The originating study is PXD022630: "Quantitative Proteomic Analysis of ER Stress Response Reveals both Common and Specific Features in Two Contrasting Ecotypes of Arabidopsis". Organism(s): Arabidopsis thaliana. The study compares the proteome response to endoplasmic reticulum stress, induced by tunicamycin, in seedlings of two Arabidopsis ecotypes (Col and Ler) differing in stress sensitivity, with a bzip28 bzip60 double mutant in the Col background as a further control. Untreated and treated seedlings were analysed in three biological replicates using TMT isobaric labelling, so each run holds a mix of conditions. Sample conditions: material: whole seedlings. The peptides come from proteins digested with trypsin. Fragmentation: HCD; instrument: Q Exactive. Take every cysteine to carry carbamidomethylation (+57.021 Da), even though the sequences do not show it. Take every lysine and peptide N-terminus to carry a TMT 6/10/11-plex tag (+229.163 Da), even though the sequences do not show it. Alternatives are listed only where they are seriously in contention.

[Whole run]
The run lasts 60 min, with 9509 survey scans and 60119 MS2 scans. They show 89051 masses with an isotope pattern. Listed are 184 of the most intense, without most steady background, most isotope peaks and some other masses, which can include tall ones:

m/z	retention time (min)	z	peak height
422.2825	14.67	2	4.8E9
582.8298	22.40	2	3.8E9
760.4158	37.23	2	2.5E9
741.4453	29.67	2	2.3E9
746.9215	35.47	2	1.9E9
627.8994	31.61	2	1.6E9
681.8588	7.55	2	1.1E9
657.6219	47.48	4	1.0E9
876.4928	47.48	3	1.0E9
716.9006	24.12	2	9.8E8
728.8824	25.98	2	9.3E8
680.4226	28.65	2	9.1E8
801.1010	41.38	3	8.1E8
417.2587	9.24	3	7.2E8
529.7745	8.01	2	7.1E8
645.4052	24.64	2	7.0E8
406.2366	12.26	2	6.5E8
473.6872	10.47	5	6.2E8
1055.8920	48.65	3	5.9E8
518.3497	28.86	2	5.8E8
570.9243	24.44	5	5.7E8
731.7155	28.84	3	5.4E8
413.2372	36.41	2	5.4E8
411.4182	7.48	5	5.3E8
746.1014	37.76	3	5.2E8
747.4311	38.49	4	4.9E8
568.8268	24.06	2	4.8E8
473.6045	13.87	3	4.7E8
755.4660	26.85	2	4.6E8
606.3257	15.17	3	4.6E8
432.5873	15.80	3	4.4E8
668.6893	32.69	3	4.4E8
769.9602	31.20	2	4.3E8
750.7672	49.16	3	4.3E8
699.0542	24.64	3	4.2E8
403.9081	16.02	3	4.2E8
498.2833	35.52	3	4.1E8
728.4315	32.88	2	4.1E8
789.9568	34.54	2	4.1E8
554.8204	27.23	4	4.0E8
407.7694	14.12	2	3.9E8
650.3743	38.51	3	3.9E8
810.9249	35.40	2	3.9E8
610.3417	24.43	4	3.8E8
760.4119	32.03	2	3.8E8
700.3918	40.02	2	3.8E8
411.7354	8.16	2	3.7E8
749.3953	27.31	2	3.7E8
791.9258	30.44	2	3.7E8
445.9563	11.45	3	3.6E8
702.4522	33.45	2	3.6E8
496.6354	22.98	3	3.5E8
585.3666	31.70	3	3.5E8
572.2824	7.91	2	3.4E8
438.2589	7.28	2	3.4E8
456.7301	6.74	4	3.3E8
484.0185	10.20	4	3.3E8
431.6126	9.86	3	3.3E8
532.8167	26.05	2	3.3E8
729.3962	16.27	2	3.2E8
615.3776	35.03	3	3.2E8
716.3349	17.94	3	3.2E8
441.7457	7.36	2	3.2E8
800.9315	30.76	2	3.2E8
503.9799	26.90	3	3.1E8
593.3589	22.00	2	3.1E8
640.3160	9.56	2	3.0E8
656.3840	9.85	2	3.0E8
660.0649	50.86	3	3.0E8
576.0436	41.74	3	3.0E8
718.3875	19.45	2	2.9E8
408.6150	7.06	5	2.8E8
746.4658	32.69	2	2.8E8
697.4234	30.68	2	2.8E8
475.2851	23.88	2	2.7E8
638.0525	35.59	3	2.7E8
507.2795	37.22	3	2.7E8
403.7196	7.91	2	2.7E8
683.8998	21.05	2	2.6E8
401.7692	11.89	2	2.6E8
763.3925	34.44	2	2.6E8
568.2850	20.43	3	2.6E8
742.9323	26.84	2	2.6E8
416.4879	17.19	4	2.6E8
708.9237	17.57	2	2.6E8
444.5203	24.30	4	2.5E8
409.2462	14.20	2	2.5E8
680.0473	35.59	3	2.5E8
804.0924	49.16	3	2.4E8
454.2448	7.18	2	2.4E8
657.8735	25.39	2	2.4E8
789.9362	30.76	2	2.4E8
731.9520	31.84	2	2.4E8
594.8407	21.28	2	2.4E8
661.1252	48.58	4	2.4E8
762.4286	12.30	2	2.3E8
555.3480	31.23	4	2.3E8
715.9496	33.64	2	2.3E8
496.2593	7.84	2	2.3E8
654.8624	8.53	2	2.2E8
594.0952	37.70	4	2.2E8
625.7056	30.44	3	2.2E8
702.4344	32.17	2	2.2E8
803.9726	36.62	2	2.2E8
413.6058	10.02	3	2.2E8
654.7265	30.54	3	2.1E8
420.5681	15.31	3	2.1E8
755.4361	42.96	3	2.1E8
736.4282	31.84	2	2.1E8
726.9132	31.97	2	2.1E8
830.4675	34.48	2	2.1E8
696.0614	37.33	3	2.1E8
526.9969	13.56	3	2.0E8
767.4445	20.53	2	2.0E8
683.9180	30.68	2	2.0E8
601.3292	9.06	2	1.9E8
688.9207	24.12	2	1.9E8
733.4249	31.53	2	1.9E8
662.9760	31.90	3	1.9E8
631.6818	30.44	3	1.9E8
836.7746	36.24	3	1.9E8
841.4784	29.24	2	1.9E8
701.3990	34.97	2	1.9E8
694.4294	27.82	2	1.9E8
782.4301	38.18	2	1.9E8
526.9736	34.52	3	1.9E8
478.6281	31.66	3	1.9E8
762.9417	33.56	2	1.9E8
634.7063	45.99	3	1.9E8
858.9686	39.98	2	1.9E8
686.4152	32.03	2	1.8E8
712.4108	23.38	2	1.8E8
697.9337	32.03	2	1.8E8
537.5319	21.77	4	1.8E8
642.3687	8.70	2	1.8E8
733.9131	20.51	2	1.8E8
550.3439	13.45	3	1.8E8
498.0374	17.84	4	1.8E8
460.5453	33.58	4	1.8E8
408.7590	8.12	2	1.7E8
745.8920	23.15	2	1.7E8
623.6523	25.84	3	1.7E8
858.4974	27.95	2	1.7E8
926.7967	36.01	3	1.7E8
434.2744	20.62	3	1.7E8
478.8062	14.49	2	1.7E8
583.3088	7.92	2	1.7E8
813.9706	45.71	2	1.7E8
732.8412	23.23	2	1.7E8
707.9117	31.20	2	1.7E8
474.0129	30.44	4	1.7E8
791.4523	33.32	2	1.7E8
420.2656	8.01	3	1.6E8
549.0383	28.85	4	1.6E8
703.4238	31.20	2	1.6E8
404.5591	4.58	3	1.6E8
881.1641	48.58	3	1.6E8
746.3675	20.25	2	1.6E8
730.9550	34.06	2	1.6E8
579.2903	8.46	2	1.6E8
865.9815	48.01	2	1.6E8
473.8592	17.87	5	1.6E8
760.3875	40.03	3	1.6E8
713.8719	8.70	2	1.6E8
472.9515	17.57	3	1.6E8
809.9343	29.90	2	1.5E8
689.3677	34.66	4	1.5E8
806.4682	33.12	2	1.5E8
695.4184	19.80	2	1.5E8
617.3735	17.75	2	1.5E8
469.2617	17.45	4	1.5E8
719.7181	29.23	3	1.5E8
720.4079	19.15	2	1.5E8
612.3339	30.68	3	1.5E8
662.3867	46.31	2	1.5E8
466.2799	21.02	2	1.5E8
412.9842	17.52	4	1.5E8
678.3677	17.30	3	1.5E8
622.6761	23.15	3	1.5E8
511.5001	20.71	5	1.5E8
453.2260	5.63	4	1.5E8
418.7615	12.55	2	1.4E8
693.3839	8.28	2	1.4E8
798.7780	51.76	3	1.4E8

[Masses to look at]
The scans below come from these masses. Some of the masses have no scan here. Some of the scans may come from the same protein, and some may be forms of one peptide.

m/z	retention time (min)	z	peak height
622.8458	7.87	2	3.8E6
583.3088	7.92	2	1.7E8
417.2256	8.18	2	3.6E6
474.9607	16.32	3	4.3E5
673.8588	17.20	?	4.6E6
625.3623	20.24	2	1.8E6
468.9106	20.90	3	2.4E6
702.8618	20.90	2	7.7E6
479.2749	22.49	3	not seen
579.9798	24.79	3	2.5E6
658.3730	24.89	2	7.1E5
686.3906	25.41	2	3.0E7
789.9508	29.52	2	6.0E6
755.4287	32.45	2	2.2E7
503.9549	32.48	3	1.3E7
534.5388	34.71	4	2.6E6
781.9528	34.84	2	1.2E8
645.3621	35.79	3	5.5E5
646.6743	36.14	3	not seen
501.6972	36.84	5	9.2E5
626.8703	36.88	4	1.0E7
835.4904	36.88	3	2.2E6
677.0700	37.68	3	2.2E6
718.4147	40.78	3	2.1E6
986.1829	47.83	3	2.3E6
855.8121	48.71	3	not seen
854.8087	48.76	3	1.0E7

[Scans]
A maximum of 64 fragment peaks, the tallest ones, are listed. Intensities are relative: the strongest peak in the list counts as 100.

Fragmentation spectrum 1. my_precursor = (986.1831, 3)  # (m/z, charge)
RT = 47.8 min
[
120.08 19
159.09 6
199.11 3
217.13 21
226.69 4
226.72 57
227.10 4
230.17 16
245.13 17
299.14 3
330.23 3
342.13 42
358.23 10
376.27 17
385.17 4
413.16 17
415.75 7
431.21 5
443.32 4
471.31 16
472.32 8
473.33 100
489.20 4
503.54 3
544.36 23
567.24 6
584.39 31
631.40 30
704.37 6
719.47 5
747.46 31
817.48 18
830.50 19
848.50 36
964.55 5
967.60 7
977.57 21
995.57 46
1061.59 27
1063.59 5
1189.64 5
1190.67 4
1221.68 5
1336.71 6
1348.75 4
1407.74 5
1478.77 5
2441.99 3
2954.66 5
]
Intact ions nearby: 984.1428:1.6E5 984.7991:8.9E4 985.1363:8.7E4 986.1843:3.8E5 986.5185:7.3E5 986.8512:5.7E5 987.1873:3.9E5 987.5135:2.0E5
Annotated peaks:
y(1) +K	376.27
y(2) +P	473.33
y(3) +A	544.36
y(4) +S	631.40
y(5) +W	817.48
y(6) +F	964.55
y(7) +P	1061.59
y(9) +GA	1189.64
b(1) +Q	358.23
b(2) +L	471.31
b(3) +I	584.39
b(4) +Y	747.46
b(5) +T	848.50
b(6) +F	995.57
b(8) +PE	1221.68
b(9) +D	1336.71
b(10) +A	1407.74
b(11) +A	1478.77
b(5)-H2O	830.50
b(6)-H2O	977.57
a(1)	330.23
a(2)	443.32
int PE-CO	199.11
int FP-CO	217.13
int PE	227.10
int FP	245.13
int PED	342.13
int PEDA	413.16
int PFW	431.21
int FPED	489.20
imm F	120.08
imm W	159.09
cleaved tag	230.17
b(2) 13C	472.32
Candidate peptides: {"QLIYTFPEDAATSTGAPFWSAPK": "99%"}

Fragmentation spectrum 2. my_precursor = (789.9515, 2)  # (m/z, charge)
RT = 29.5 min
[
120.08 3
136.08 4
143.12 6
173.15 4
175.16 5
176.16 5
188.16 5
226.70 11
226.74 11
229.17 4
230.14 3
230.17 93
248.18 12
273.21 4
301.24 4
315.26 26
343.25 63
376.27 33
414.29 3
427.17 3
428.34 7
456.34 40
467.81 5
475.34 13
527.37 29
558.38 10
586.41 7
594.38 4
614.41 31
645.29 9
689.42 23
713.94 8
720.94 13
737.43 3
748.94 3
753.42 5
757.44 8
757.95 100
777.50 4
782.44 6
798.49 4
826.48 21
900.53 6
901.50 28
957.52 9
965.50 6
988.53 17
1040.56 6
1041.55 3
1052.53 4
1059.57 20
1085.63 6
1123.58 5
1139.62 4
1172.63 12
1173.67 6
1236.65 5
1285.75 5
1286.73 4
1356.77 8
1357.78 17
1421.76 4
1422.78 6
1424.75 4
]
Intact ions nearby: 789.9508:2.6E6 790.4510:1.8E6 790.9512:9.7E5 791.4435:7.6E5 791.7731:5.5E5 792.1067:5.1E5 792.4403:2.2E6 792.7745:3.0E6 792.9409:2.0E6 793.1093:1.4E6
Annotated peaks:
y(1) +K	376.27
y(2) +V	475.34
y(4) +MM(ox)	753.42
y(6) +PD	965.50
y(7) +S	1052.53
y(9) +IA	1236.65
b(1) +L	343.25
b(2) +I	456.34
b(3) +A	527.37
b(4) +S	614.41
b(6) +PD	826.48
b(7) +M	957.52
y(3)-CH4SO	558.38
y(4)-CH4SO	689.42
y(6)-CH4SO	901.50
y(7)-CH4SO	988.53
y(8)-CH4SO	1059.57
y(9)-CH4SO	1172.63
b(8)-CH4SO	1040.56
b(9)-CH4SO	1139.62
a(1)	315.26
a(2)	428.34
a(4)	586.41
a(6)	798.49
precursor-CH4SO++	757.95
cleaved tag	230.17
Candidate peptides: {"LIASPDMM(ox)VK": "95%"}

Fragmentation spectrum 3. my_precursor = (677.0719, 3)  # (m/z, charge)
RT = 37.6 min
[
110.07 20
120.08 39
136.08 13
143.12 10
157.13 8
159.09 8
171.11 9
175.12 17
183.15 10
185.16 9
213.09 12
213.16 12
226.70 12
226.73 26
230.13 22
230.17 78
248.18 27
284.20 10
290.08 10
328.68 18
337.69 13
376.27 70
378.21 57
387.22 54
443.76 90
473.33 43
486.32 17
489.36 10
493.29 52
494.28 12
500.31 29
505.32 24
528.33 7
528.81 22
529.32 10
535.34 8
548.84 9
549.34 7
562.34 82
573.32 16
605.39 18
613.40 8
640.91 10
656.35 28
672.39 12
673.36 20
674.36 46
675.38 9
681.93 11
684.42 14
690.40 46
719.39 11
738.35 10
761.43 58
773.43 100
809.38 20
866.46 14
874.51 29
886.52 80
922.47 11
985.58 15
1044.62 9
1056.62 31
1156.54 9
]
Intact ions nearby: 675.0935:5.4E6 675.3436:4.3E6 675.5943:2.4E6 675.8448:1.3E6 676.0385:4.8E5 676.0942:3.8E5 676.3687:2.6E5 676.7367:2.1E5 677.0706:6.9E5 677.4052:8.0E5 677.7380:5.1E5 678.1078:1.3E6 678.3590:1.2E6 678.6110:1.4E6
Annotated peaks:
y(1) +K	376.27
y(2) +E	505.32
y(3) +G	562.34
y(4) +Q	690.40
y(5) +A	761.43
y(6) +L	874.51
y(8) +AV	1044.62
b(4)	573.32
b(5) +T	674.36
b(6) +V	773.43
b(7) +I	886.52
b(8) +V	985.58
b(9) +A	1056.62
y(4)-H2O	672.39
b(5)-H2O	656.35
int VA-CO	143.12
int VA	171.11
int VI-CO	185.16
int VI	213.16
int IVA	284.20
cleaved tag	230.17
Candidate peptides: {"GTGQTVIVAVLAQGEK": "99%"}

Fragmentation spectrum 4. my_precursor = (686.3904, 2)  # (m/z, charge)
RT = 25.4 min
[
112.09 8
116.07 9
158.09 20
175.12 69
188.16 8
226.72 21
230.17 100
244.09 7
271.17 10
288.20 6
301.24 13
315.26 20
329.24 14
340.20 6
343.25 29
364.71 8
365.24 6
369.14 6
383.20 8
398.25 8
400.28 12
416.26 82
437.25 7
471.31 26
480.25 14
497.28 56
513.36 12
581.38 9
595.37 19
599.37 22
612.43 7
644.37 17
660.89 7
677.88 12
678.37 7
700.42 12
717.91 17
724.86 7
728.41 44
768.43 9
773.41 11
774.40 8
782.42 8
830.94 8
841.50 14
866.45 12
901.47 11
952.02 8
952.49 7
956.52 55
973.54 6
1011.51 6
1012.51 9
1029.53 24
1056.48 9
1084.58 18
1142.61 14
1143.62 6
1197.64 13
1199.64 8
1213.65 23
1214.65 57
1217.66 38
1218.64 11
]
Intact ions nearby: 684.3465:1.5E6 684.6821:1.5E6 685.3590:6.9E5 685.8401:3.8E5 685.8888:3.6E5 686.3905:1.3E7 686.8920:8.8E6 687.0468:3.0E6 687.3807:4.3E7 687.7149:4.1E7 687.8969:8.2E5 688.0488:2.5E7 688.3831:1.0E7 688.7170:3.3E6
Annotated peaks:
y(1) +R	175.12
y(2) +L	288.20
y(3) +Q	416.26
y(5) +LD	644.37
y(6) +E	773.41
y(7) +Q	901.47
y(8) +Q	1029.53
b(1) +L	343.25
b(2) +Q	471.31
b(3) +Q	599.37
b(4) +E	728.41
b(5) +L	841.50
b(6) +D	956.52
b(7) +Q	1084.58
y(1)-NH3	158.09
y(2)-NH3	271.17
y(3)-H2O	398.25
y(8)-H2O	1011.51
y(8)-NH3	1012.51
a(1)	315.26
a(4)	700.42
precursor-NH3++	677.88
int DQ	244.09
imm R-NH3	112.09
cleaved tag	230.17
precursor-NH3++ 13C	678.37
Candidate peptides: {"LQQELDQLR": "99%"}

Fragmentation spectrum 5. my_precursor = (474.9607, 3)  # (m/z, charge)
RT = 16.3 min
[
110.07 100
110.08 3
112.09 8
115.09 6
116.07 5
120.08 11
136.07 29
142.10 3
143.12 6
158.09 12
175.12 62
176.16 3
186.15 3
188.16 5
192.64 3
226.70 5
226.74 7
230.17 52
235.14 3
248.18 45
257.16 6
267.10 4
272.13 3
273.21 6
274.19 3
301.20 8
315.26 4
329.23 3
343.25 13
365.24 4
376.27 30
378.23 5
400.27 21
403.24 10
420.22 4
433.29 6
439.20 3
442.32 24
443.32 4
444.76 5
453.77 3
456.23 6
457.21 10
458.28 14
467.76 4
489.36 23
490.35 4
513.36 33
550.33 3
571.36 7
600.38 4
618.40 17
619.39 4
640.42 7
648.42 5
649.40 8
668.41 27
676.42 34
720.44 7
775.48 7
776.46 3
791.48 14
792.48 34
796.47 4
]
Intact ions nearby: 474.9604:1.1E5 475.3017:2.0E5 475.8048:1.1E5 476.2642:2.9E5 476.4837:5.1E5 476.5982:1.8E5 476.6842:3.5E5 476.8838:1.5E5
Annotated peaks:
y(1) +K	376.27
y(2) +L	489.36
y(3) +E	618.40
y(4)++ +H	378.23
b(1) +I	343.25
b(2) +V	442.32
b(4) +PE	668.41
b(5)++ +H	403.24
b(6)++ +E	467.76
a(1)	315.26
a(4)	640.42
imm H	110.07
cleaved tag	230.17
b(2) 13C	443.32
y(2) 13C	490.35
y(3) 13C	619.39
Candidate peptides: {"IVPEHELK": "99%"}

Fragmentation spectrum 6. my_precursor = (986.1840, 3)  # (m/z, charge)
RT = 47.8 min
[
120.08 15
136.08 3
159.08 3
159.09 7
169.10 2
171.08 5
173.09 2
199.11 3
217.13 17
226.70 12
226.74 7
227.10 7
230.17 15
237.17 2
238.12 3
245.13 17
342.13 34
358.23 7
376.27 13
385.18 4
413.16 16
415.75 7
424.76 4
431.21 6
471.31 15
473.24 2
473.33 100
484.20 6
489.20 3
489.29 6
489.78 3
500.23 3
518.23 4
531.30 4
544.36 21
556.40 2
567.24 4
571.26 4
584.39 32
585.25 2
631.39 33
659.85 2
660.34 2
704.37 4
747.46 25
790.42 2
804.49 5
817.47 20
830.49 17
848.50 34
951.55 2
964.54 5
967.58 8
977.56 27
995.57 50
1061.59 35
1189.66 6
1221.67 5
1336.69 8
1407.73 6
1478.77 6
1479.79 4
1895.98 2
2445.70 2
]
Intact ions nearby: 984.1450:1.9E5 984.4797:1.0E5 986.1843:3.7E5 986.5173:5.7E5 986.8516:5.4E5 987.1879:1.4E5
The same precursor as scan 1 and at about the same time. Recurring here: scan 1's b(11), y(1), y(2), y(3), y(4), y(5), y(6) and y(7).
Annotated peaks:
y(1) +K	376.27
y(2) +P	473.33
y(2)++	237.17
y(3) +A	544.36
y(4) +S	631.39
y(5) +W	817.47
y(6) +F	964.54
y(7) +P	1061.59
y(7)++	531.30
b(1) +Q	358.23
b(2) +L	471.31
b(3) +I	584.39
b(4) +Y	747.46
b(5) +T	848.50
b(6) +F	995.57
b(8) +PE	1221.67
b(9) +D	1336.69
b(10) +A	1407.73
b(11) +A	1478.77
b(5)-H2O	830.49
b(6)-H2O	977.56
a(3)	556.40
a(6)	967.58
int TG	159.08
int AP	169.10
int AT	173.09
int PE-CO	199.11
int FP-CO	217.13
int PE	227.10
int FP	245.13
int PED	342.13
int PEDA	413.16
int PFW	431.21
int PEDAA	484.20
int FPED	489.20
int PFWS	518.23
int PEDAAT	585.25
imm F	120.08
imm Y	136.08
imm W	159.09
cleaved tag	230.17
b(11) 13C	1479.79
Candidate peptides: {"QLIYTFPEDAATSTGAPFWSAPK": "99%"}

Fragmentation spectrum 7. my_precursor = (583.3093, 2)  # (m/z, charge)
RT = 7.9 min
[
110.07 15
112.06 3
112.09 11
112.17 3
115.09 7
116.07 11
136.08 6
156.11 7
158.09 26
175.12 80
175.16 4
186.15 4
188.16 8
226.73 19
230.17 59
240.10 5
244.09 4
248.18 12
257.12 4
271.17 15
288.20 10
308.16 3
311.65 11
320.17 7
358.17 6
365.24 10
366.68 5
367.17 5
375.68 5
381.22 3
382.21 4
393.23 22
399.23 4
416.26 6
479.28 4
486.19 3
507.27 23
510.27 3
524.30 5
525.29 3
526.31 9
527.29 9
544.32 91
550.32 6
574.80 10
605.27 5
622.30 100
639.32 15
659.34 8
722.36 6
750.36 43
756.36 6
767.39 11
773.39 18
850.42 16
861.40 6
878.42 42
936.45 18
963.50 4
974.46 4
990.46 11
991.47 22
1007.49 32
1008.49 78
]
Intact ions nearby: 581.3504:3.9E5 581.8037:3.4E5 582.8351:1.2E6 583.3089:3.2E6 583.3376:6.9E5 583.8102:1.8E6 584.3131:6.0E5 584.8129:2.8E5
Annotated peaks:
y(1) +R	175.12
y(2) +L	288.20
y(3) +Q	416.26
y(4) +Q	544.32
y(5) +D	659.34
y(6) +N	773.39
b(1) +Y	393.23
b(2) +N	507.27
b(3) +D	622.30
b(4) +Q	750.36
b(5) +Q	878.42
y(1)-NH3	158.09
y(2)-NH3	271.17
y(3)-NH3	399.23
y(4)-H2O	526.31
y(4)-NH3	527.29
y(6)-NH3	756.36
b(3)-NH3	605.27
b(5)-NH3	861.40
b(6)-NH3	974.46
a(1)	365.24
a(2)	479.28
a(4)	722.36
a(5)	850.42
precursor-NH3++	574.80
int DQ	244.09
int QQ	257.12
int NDQQ	486.19
imm R-NH3	112.09
imm Y	136.08
cleaved tag	230.17
Candidate peptides: {"YNDQQLR": "99%"}

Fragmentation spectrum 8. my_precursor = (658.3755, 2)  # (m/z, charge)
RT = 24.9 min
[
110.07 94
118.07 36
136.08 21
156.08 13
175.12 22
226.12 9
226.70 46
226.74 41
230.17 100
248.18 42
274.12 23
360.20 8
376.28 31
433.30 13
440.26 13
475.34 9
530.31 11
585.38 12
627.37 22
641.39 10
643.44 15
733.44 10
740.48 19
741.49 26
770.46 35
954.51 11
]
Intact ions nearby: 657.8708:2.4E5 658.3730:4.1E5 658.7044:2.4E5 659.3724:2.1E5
Annotated peaks: no ion series assigned
Candidate peptides: unidentified

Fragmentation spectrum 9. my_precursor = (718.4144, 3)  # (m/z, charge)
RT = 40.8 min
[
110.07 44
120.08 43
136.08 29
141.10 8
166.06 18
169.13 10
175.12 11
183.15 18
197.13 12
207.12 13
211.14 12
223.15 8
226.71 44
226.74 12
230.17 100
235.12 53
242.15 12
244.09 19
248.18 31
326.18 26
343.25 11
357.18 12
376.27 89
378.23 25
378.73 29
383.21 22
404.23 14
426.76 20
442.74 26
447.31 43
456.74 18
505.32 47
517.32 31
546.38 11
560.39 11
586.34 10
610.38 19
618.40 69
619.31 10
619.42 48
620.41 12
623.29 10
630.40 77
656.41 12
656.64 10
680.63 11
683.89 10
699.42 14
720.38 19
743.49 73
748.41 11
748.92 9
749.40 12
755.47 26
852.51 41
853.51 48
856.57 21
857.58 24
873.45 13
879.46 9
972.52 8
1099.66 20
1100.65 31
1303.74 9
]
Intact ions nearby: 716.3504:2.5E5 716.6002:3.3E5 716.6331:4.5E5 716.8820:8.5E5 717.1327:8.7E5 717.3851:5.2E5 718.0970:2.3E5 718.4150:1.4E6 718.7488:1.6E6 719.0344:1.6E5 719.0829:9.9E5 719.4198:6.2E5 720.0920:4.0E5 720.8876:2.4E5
Annotated peaks:
y(1) +K	376.27
y(2) +E	505.32
y(3) +L	618.40
y(4)++ +H	378.23
y(5) +P	852.51
y(5)++	426.76
b(2) +SS	404.23
b(3) +I	517.32
b(4) +L	630.40
b(5) +L	743.49
b(6) +L	856.57
b(8) +QD	1099.66
int LQD	357.18
imm H	110.07
cleaved tag	230.17
Candidate peptides: {"SSILLLQDMAPHLEK": "99%"}

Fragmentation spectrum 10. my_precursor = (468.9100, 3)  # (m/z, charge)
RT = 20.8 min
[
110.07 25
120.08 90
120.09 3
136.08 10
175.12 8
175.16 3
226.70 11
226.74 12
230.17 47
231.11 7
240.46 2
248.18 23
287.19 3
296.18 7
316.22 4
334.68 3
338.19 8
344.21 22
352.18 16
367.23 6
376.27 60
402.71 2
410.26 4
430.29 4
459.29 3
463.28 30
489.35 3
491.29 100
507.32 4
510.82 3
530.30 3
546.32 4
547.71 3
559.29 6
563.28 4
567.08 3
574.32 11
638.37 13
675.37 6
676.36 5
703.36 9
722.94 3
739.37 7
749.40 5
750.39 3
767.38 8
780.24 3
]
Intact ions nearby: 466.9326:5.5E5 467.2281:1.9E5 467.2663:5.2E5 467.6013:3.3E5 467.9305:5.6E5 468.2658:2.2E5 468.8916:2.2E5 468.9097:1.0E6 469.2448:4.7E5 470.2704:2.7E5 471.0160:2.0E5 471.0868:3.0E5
Annotated peaks:
y(1) +K	376.27
y(3) +FD	638.37
b(1) +G	287.19
b(2) +G	344.21
y(4)-H2O	749.40
y(4)-NH3	750.39
b(4)-CH4SO	574.32
b(5)-CH4SO	703.36
a(2)	316.22
a(3)	463.28
imm F	120.08
cleaved tag	230.17
Candidate peptides: {"GGFM(ox)EFDK": "99%"}

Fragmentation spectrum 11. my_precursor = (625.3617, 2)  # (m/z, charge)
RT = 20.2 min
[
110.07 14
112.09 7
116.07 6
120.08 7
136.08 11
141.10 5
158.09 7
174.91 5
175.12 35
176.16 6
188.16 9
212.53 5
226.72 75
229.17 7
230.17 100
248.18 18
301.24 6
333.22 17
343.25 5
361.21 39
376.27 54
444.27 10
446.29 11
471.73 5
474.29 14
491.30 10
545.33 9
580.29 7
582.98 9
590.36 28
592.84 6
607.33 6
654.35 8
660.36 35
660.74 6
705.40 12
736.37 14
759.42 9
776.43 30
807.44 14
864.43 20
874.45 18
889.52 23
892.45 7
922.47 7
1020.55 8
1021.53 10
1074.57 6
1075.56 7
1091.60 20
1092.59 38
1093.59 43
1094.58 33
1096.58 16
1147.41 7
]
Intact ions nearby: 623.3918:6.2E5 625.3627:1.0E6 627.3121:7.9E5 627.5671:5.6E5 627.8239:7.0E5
Annotated peaks:
y(1) +K	376.27
y(2) +D	491.30
y(3) +V	590.36
y(4) +D	705.40
y(5) +A	776.43
y(6) +I	889.52
b(1) +M	361.21
b(2) +I	474.29
b(3) +A	545.33
b(4) +D	660.36
b(6) +VD	874.45
a(1)	333.22
a(2)	446.29
cleaved tag	230.17
Candidate peptides: {"MIADVDK": "99%"}

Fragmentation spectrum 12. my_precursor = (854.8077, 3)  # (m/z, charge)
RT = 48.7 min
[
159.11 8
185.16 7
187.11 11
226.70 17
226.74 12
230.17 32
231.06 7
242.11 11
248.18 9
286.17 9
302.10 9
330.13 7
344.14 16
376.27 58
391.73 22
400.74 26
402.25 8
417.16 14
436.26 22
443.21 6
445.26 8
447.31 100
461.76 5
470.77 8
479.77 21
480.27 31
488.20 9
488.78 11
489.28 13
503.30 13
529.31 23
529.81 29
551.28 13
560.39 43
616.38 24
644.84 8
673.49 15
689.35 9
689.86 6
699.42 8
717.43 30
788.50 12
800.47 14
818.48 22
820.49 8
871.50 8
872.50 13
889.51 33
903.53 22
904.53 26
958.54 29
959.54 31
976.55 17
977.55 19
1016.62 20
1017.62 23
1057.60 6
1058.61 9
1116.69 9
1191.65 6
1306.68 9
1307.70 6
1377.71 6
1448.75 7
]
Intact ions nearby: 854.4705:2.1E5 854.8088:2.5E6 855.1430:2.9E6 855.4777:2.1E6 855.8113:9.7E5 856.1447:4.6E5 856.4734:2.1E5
Annotated peaks:
y(1) +K	376.27
y(2) +A	447.31
y(3) +I	560.39
y(5) +DL	788.50
y(6) +D	903.53
y(7) +I	1016.62
b(2) +AT	402.25
b(3) +T	503.30
b(4) +L	616.38
b(5) +T	717.43
b(6) +T	818.48
b(7) +A	889.51
b(8) +S	976.55
b(5)-H2O	699.42
b(6)-H2O	800.47
b(7)-H2O	871.50
b(8)-H2O	958.54
b(9)-H2O	1057.60
int SV-CO	159.11
int SV	187.11
int DD	231.06
int DDA	302.10
int VDD	330.13
int IDD	344.14
int SVDD	417.16
int VIDD	443.21
cleaved tag	230.17
b(8)-H2O 13C	959.54
b(8) 13C	977.55
y(7) 13C	1017.62
Candidate peptides: {"ATTLTTASVDDAAVIDDLIAK": "99%"}

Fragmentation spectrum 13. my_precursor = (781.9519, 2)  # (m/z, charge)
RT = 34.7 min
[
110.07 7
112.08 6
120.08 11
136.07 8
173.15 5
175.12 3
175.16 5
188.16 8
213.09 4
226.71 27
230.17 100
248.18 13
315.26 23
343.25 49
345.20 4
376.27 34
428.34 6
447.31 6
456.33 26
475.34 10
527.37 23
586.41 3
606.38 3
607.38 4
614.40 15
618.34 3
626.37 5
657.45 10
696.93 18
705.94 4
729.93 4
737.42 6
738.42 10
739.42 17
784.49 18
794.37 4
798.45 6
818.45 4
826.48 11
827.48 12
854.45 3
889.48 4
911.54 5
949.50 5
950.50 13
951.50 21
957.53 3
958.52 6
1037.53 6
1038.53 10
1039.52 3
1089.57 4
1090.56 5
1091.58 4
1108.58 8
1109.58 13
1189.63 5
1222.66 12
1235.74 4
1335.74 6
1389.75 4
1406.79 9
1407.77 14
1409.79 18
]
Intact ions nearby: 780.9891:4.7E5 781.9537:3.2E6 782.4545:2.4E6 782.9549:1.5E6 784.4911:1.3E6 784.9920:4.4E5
Relative to scan 2, the neutral mass is about 16.00 Da lighter. Recurring here: that scan's b(1), b(2), b(3), b(4), b(6), b(7), y(1) and y(2). Moved by the same mass: scan 2's y(4) to 737.42, y(6) to 949.50.
Annotated peaks:
y(1) +K	376.27
y(2) +V	475.34
y(3) +M	606.38
y(4) +M	737.42
y(6) +PD	949.50
b(1) +L	343.25
b(2) +I	456.33
b(3) +A	527.37
b(4) +S	614.40
b(6) +PD	826.48
b(7) +M	957.53
y(8)-H2O	1089.57
a(1)	315.26
a(2)	428.34
a(4)	586.41
cleaved tag	230.17
y(8)-H2O 13C	1090.56
y(8)-H2O 13C2	1091.58
Candidate peptides: {"LIASPDMMVK": "99%"}

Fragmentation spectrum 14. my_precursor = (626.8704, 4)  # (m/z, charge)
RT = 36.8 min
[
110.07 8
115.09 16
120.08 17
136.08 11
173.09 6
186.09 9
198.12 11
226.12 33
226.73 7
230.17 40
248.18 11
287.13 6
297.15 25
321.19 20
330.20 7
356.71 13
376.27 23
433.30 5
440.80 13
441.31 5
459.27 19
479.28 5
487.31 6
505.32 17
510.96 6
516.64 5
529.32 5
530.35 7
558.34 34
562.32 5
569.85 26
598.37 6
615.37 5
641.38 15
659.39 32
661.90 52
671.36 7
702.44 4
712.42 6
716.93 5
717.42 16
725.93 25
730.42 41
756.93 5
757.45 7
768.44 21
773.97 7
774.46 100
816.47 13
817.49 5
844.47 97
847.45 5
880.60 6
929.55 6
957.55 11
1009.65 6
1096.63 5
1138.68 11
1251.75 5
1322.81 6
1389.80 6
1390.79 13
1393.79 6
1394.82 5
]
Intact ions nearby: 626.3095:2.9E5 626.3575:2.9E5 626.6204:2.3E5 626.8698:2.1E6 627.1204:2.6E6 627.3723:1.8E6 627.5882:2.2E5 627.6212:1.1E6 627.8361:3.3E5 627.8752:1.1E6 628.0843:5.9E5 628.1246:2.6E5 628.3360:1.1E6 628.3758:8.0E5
Annotated peaks:
y(1) +K	376.27
y(3) +FK	880.60
y(3)++	440.80
y(4) +E	1009.65
y(4)++	505.32
y(5) +E	1138.68
y(5)++	569.85
y(6) +I	1251.75
y(7) +A	1322.81
y(7)++	661.90
y(8)++ +Q	725.93
y(9)++ +P	774.46
y(9)+++	516.64
b(3) +AGT	459.27
b(4) +V	558.34
b(5) +T	659.39
b(6) +A	730.42
b(7) +N	844.47
b(8) +I	957.55
y(8)-H2O++	716.93
y(8)-NH3++	717.42
b(5)-H2O	641.38
b(6)-H2O	712.42
a(4)	530.35
a(6)	702.44
a(7)	816.47
a(8)	929.55
int TA	173.09
int AN	186.09
int PQ-CO	198.12
int PQ	226.12
int TAN	287.13
int PQA	297.15
imm F	120.08
cleaved tag	230.17
y(3)++ 13C	441.31
a(7) 13C	817.49
Candidate peptides: {"AGTVTANIPQAIEEFKK": "99%"}

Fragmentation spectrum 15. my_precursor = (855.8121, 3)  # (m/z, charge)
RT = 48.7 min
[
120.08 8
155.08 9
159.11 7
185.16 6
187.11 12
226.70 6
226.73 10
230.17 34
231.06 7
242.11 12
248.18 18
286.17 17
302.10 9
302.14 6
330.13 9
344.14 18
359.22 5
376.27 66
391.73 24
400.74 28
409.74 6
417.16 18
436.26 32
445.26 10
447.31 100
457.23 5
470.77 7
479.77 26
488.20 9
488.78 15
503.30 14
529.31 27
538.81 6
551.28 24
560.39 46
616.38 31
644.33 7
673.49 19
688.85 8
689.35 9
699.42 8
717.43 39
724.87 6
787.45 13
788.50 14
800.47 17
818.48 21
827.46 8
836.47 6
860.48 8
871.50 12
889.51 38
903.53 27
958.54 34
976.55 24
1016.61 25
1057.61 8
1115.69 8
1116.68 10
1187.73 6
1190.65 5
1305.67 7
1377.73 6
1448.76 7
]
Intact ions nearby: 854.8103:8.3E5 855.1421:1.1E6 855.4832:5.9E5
Annotated peaks:
y(1) +K	376.27
y(2) +A	447.31
y(3) +I	560.39
y(5) +DL	788.50
y(6) +D	903.53
y(7) +I	1016.61
b(3) +ATT	503.30
b(4) +L	616.38
b(5) +T	717.43
b(6) +T	818.48
b(7) +A	889.51
b(8) +S	976.55
b(10) +VD	1190.65
b(11) +D	1305.67
b(5)-H2O	699.42
b(6)-H2O	800.47
b(7)-H2O	871.50
b(8)-H2O	958.54
b(9)-H2O	1057.61
int SV-CO	159.11
int SV	187.11
int DD	231.06
int DDA	302.10
int SVD	302.14
int VDD	330.13
int IDD	344.14
int SVDD	417.16
int IDDL	457.23
cleaved tag	230.17
Candidate peptides: {"ATTLTTASVDDAAVIDDLIAK with an M+3 precursor": "99%"}

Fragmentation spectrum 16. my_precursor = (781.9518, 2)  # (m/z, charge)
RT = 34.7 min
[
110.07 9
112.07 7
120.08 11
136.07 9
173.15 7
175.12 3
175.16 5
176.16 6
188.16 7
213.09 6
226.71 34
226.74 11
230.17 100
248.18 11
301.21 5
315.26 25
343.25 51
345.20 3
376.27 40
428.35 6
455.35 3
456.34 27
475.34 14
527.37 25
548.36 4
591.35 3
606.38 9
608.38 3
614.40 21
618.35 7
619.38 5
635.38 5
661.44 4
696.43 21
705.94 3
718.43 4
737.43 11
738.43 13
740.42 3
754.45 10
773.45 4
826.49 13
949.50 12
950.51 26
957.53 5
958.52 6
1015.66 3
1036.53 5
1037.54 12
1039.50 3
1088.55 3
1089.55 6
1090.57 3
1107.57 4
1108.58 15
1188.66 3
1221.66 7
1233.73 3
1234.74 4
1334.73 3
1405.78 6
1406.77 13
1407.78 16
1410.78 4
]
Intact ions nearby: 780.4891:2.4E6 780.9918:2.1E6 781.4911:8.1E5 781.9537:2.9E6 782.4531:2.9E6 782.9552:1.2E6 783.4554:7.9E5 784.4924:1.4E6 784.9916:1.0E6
The same precursor as scan 13 and at about the same time. Shared peaks include that scan's b(4), b(6), b(7), y(1), y(2), y(3), y(4) and y(6).
Annotated peaks:
y(1) +K	376.27
y(2) +V	475.34
y(3) +M	606.38
y(4) +M	737.43
y(6) +PD	949.50
y(7) +S	1036.53
y(8) +A	1107.57
b(1) +L	343.25
b(2) +I	456.34
b(3) +A	527.37
b(4) +S	614.40
b(6) +PD	826.49
b(7) +M	957.53
b(8) +M	1088.55
y(8)-H2O	1089.55
y(8)-NH3	1090.57
a(1)	315.26
a(2)	428.35
precursor-NH3++	773.45
cleaved tag	230.17
Candidate peptides: {"LIASPDMMVK": "99%"}

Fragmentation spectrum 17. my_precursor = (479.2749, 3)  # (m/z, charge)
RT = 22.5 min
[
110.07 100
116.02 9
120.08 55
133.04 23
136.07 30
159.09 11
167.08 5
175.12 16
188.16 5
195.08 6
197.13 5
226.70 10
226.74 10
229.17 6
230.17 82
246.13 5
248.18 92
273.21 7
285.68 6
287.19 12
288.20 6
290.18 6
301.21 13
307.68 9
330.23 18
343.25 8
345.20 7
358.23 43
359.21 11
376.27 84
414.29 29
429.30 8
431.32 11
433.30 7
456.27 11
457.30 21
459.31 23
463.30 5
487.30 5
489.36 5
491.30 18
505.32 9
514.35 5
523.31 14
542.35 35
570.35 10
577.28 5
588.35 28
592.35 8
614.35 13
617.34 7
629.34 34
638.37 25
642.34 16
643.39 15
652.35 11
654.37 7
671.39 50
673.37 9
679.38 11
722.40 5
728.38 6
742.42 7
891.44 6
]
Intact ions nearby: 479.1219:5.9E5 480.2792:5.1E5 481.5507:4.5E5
Annotated peaks: no ion series assigned
Candidate peptides: no peptide assigned

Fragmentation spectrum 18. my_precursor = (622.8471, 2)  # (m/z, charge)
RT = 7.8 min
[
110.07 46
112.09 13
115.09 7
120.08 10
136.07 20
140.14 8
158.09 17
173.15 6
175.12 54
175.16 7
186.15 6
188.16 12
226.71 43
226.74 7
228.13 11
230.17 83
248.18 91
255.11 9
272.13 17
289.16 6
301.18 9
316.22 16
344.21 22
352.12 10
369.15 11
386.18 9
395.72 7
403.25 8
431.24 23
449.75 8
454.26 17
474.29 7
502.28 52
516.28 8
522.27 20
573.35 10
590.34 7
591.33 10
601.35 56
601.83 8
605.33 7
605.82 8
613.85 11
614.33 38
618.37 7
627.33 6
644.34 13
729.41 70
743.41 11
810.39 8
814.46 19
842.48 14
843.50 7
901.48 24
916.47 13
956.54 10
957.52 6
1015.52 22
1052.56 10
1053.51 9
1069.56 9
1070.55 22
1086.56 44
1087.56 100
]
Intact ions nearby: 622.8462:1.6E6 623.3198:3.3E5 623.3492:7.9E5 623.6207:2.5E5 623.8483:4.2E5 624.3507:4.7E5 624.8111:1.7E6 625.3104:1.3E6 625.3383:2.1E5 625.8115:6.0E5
Annotated peaks:
y(1) +R	175.12
y(2) +N	289.16
y(4) +LN	516.28
y(5) +Q	644.34
y(6) +V	743.41
y(7) +A	814.46
y(8) +S	901.48
b(1) +N	344.21
b(2) +S	431.24
b(3) +A	502.28
b(4) +V	601.35
b(5) +Q	729.41
b(6) +L	842.48
b(7) +N	956.54
b(8) +N	1070.55
y(1)-NH3	158.09
y(2)-NH3	272.13
y(3)-NH3	386.18
y(5)-NH3	627.33
b(8)-H2O	1052.56
a(1)	316.22
a(2)	403.25
a(3)	474.29
a(4)	573.35
precursor-H2O++	613.85
precursor-NH3++	614.33
int VQ	228.13
imm R-NH3	112.09
cleaved tag	230.17
b(6) 13C	843.50
Candidate peptides: {"NSAVQLNNR": "99%"}

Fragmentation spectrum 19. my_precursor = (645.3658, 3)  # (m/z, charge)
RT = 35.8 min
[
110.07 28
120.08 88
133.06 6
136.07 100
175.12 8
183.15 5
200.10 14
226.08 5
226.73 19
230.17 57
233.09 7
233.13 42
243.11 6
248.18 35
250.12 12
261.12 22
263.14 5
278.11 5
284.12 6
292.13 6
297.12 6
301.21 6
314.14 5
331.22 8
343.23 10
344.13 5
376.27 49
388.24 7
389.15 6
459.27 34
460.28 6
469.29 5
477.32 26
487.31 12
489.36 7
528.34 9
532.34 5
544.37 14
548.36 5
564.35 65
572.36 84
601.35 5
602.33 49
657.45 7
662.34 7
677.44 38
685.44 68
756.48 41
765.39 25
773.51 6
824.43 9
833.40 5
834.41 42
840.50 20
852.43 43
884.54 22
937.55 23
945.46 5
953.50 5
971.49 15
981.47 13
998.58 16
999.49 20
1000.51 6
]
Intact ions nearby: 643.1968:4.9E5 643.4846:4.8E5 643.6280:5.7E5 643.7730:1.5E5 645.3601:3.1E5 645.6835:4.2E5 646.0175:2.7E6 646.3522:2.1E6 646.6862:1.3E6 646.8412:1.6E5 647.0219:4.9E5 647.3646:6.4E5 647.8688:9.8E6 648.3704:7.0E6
Annotated peaks:
y(1) +R	175.12
y(8)	834.41
b(1) +T	331.22
b(2) +Q	459.27
b(3) +L	572.36
b(4) +L	685.44
b(5) +A	756.48
a(3)	544.37
a(4)	657.45
cleaved tag	230.17
b(2) 13C	460.28
Candidate peptides: {"TQLLAGTLAETIAASSR with an M+2 precursor": "65%"}

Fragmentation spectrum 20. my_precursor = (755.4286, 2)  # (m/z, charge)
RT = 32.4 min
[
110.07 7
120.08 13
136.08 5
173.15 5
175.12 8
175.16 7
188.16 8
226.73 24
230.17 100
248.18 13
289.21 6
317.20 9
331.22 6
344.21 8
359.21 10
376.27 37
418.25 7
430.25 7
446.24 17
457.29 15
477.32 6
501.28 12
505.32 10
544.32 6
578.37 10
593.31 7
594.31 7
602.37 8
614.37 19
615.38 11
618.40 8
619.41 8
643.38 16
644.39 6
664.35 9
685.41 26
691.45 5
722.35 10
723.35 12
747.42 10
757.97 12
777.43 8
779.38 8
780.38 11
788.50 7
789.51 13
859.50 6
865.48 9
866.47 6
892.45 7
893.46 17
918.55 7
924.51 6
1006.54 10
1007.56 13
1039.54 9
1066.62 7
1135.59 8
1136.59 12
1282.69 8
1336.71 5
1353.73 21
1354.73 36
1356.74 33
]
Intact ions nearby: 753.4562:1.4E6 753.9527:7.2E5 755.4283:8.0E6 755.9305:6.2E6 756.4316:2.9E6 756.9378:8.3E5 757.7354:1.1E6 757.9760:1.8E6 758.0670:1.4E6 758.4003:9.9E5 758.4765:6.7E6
Annotated peaks:
y(1) +K	376.27
y(2) +E	505.32
y(3) +L	618.40
y(5) +GL	788.50
b(1) +S	317.20
b(2) +E	446.24
b(3) +F	593.31
b(4) +E	722.35
b(5) +G	779.38
b(6) +L	892.45
a(1)	289.21
a(2)	418.25
imm F	120.08
cleaved tag	230.17
Candidate peptides: {"SEFEGLLEK": "99%"}

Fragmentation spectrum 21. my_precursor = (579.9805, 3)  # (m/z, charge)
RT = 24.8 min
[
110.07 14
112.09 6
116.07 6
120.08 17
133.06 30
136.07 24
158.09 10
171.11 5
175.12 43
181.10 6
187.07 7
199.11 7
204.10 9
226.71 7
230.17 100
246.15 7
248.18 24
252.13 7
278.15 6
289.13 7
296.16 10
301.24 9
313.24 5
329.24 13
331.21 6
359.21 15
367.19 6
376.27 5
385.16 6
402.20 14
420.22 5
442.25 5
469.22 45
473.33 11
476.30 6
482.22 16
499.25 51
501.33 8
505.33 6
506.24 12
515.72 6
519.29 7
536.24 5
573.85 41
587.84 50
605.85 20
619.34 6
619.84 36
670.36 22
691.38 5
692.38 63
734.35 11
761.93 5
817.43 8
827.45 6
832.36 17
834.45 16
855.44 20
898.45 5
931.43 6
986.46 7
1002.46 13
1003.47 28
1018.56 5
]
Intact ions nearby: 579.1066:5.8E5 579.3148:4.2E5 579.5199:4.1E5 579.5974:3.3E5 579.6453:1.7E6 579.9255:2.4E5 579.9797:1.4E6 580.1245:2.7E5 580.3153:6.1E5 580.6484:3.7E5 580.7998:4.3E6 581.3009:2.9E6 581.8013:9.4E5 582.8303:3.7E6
Annotated peaks:
y(1) +N	133.06
y(2) +A	204.10
y(4) +PT	402.20
y(5) +P	499.25
b(1) +E	359.21
b(2) +M(ox)	506.24
b(4) +ID	734.35
b(6)++ +FK	619.84
y(2)-NH3	187.07
y(5)-NH3	482.22
b(2)-CH4SO	442.25
b(4)-CH4SO	670.36
b(5)-CH4SO	817.43
a(1)	331.21
int PPT-H2O	278.15
int PPT	296.16
int PPTA	367.19
imm F	120.08
cleaved tag	230.17
Candidate peptides: {"EM(ox)IDFKPPTAN with an M+1 precursor": "99%"}

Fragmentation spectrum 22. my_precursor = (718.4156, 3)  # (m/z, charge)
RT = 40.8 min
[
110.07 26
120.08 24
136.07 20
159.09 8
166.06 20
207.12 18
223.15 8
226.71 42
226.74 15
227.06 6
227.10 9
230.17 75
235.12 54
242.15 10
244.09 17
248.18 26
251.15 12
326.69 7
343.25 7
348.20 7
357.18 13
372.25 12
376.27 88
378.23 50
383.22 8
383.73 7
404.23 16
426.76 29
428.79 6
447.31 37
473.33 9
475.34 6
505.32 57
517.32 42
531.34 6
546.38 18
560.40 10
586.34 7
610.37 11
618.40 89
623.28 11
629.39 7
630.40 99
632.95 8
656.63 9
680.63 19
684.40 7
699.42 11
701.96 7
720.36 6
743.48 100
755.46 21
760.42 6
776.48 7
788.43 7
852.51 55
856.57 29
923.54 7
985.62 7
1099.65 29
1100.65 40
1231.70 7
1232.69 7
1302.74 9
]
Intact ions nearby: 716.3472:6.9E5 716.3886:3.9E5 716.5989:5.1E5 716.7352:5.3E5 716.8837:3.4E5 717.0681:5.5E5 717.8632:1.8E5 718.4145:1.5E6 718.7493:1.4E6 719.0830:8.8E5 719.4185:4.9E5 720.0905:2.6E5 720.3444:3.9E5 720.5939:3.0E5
Same precursor as scan 9 and at about the same time. Recurring here: that scan's b(6), b(8), y(1), y(2), y(3), y(4)++, y(5) and y(5)++.
Annotated peaks:
y(1) +K	376.27
y(2) +E	505.32
y(3) +L	618.40
y(4) +H	755.46
y(4)++	378.23
y(5) +P	852.51
y(5)++	426.76
y(6) +A	923.54
b(2) +SS	404.23
b(3) +I	517.32
b(4) +L	630.40
b(5) +L	743.48
b(6) +L	856.57
b(8) +QD	1099.65
int PH-CO	207.12
int HL-CO	223.15
int PH	235.12
int LQ	242.15
int QD	244.09
int HL	251.15
int PHL	348.20
int LQD	357.18
imm H	110.07
cleaved tag	230.17
Candidate peptides: {"SSILLLQDMAPHLEK": "99%"}

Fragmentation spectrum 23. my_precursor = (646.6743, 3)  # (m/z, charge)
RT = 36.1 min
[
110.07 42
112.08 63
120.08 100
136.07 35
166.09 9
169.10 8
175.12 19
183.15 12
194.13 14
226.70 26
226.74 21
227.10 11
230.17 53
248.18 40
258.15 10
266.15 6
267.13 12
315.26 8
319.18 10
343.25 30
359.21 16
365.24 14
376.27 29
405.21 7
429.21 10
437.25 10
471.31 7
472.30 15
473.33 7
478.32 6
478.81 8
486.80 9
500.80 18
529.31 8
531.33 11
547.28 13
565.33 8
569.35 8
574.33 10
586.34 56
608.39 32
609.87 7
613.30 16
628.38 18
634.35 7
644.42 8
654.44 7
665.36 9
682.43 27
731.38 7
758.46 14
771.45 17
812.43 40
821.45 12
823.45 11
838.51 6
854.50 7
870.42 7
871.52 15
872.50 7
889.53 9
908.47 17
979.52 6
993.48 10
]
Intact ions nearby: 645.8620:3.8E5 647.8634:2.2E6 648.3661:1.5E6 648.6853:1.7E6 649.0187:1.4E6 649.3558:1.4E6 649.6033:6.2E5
Annotated peaks:
y(1) +R	175.12
y(3) +VY	437.25
y(5) +ID	665.36
y(7) +GV	821.45
y(8) +S	908.47
y(9) +A	979.52
b(3) +AAV	471.31
b(4) +D	586.34
b(6) +PE	812.43
imm F	120.08
imm Y	136.07
cleaved tag	230.17
Candidate peptides: {"AAVDPEFASGVIDVYR": "99%"}

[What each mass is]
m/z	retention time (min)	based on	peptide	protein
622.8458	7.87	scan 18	NSAVQLNNR	PVA12
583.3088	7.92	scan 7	YNDQQLR	RPL1
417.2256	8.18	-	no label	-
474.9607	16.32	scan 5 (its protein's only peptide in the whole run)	IVPEHELK	cytokinin dehydrogenase (A0A7G2F1W9) (rests on one peptide)
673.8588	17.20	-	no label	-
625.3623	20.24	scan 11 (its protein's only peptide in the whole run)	MIADVDK	CML20 (rests on one peptide)
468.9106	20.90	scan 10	GGFM(ox)EFDK	RPL1
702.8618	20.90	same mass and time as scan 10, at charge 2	GGFM(ox)EFDK	RPL1
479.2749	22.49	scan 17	no label	-
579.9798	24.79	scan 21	EM(ox)IDFKPPTAN with an M+1 precursor	RPL1
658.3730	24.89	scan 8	no label	-
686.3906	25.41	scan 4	LQQELDQLR	PVA12
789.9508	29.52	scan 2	LIASPDMM(ox)VK	RPL1
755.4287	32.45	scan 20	SEFEGLLEK	UBA1 (or a close relative)
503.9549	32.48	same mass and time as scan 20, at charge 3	SEFEGLLEK	UBA1 (or a close relative)
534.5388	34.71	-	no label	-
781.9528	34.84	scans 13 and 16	LIASPDMMVK	RPL1
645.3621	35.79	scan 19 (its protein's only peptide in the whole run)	TQLLAGTLAETIAASSR with an M+2 precursor (uncertain)	cytokinin dehydrogenase (A0A7G2F1W9), if the peptide is right (rests on one peptide)
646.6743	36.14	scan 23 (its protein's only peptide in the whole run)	AAVDPEFASGVIDVYR	NAD(P)-binding Rossmann-fold superfamily protein (Q949S7) (rests on one peptide)
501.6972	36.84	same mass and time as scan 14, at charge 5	AGTVTANIPQAIEEFKK	RPL1
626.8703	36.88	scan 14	AGTVTANIPQAIEEFKK	RPL1
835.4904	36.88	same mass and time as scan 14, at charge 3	AGTVTANIPQAIEEFKK	RPL1
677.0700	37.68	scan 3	GTGQTVIVAVLAQGEK	RPL1
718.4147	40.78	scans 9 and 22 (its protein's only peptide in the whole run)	SSILLLQDMAPHLEK	SDRA (rests on one peptide)
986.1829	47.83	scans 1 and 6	QLIYTFPEDAATSTGAPFWSAPK	UBA1
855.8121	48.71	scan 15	ATTLTTASVDDAAVIDDLIAK with an M+3 precursor	UBA1
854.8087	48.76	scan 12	ATTLTTASVDDAAVIDDLIAK	UBA1

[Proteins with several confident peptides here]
- Scans 1, 6, 12, 15 and 20: 3 peptides of Ubiquitin-activating enzyme E1 1 (UBA1, P93028). These scans cover residues 674-682, 749-771 and 841-861 of its 1080 residues. 1 of the peptides could also come from a close relative.
- Scans 2, 3, 7, 10, 13, 14, 16 and 21: 6 peptides of Large ribosomal subunit protein uL1c (RPL1, Q9LY66). These scans cover residues 162-168, 176-191, 214-231, 250-266 and 336-346 of its 346 residues.
- Scans 4 and 18: 2 peptides of Vesicle-associated protein 1-2 (PVA12, Q9SHC8). These scans cover residues 189-206 of its 239 residues.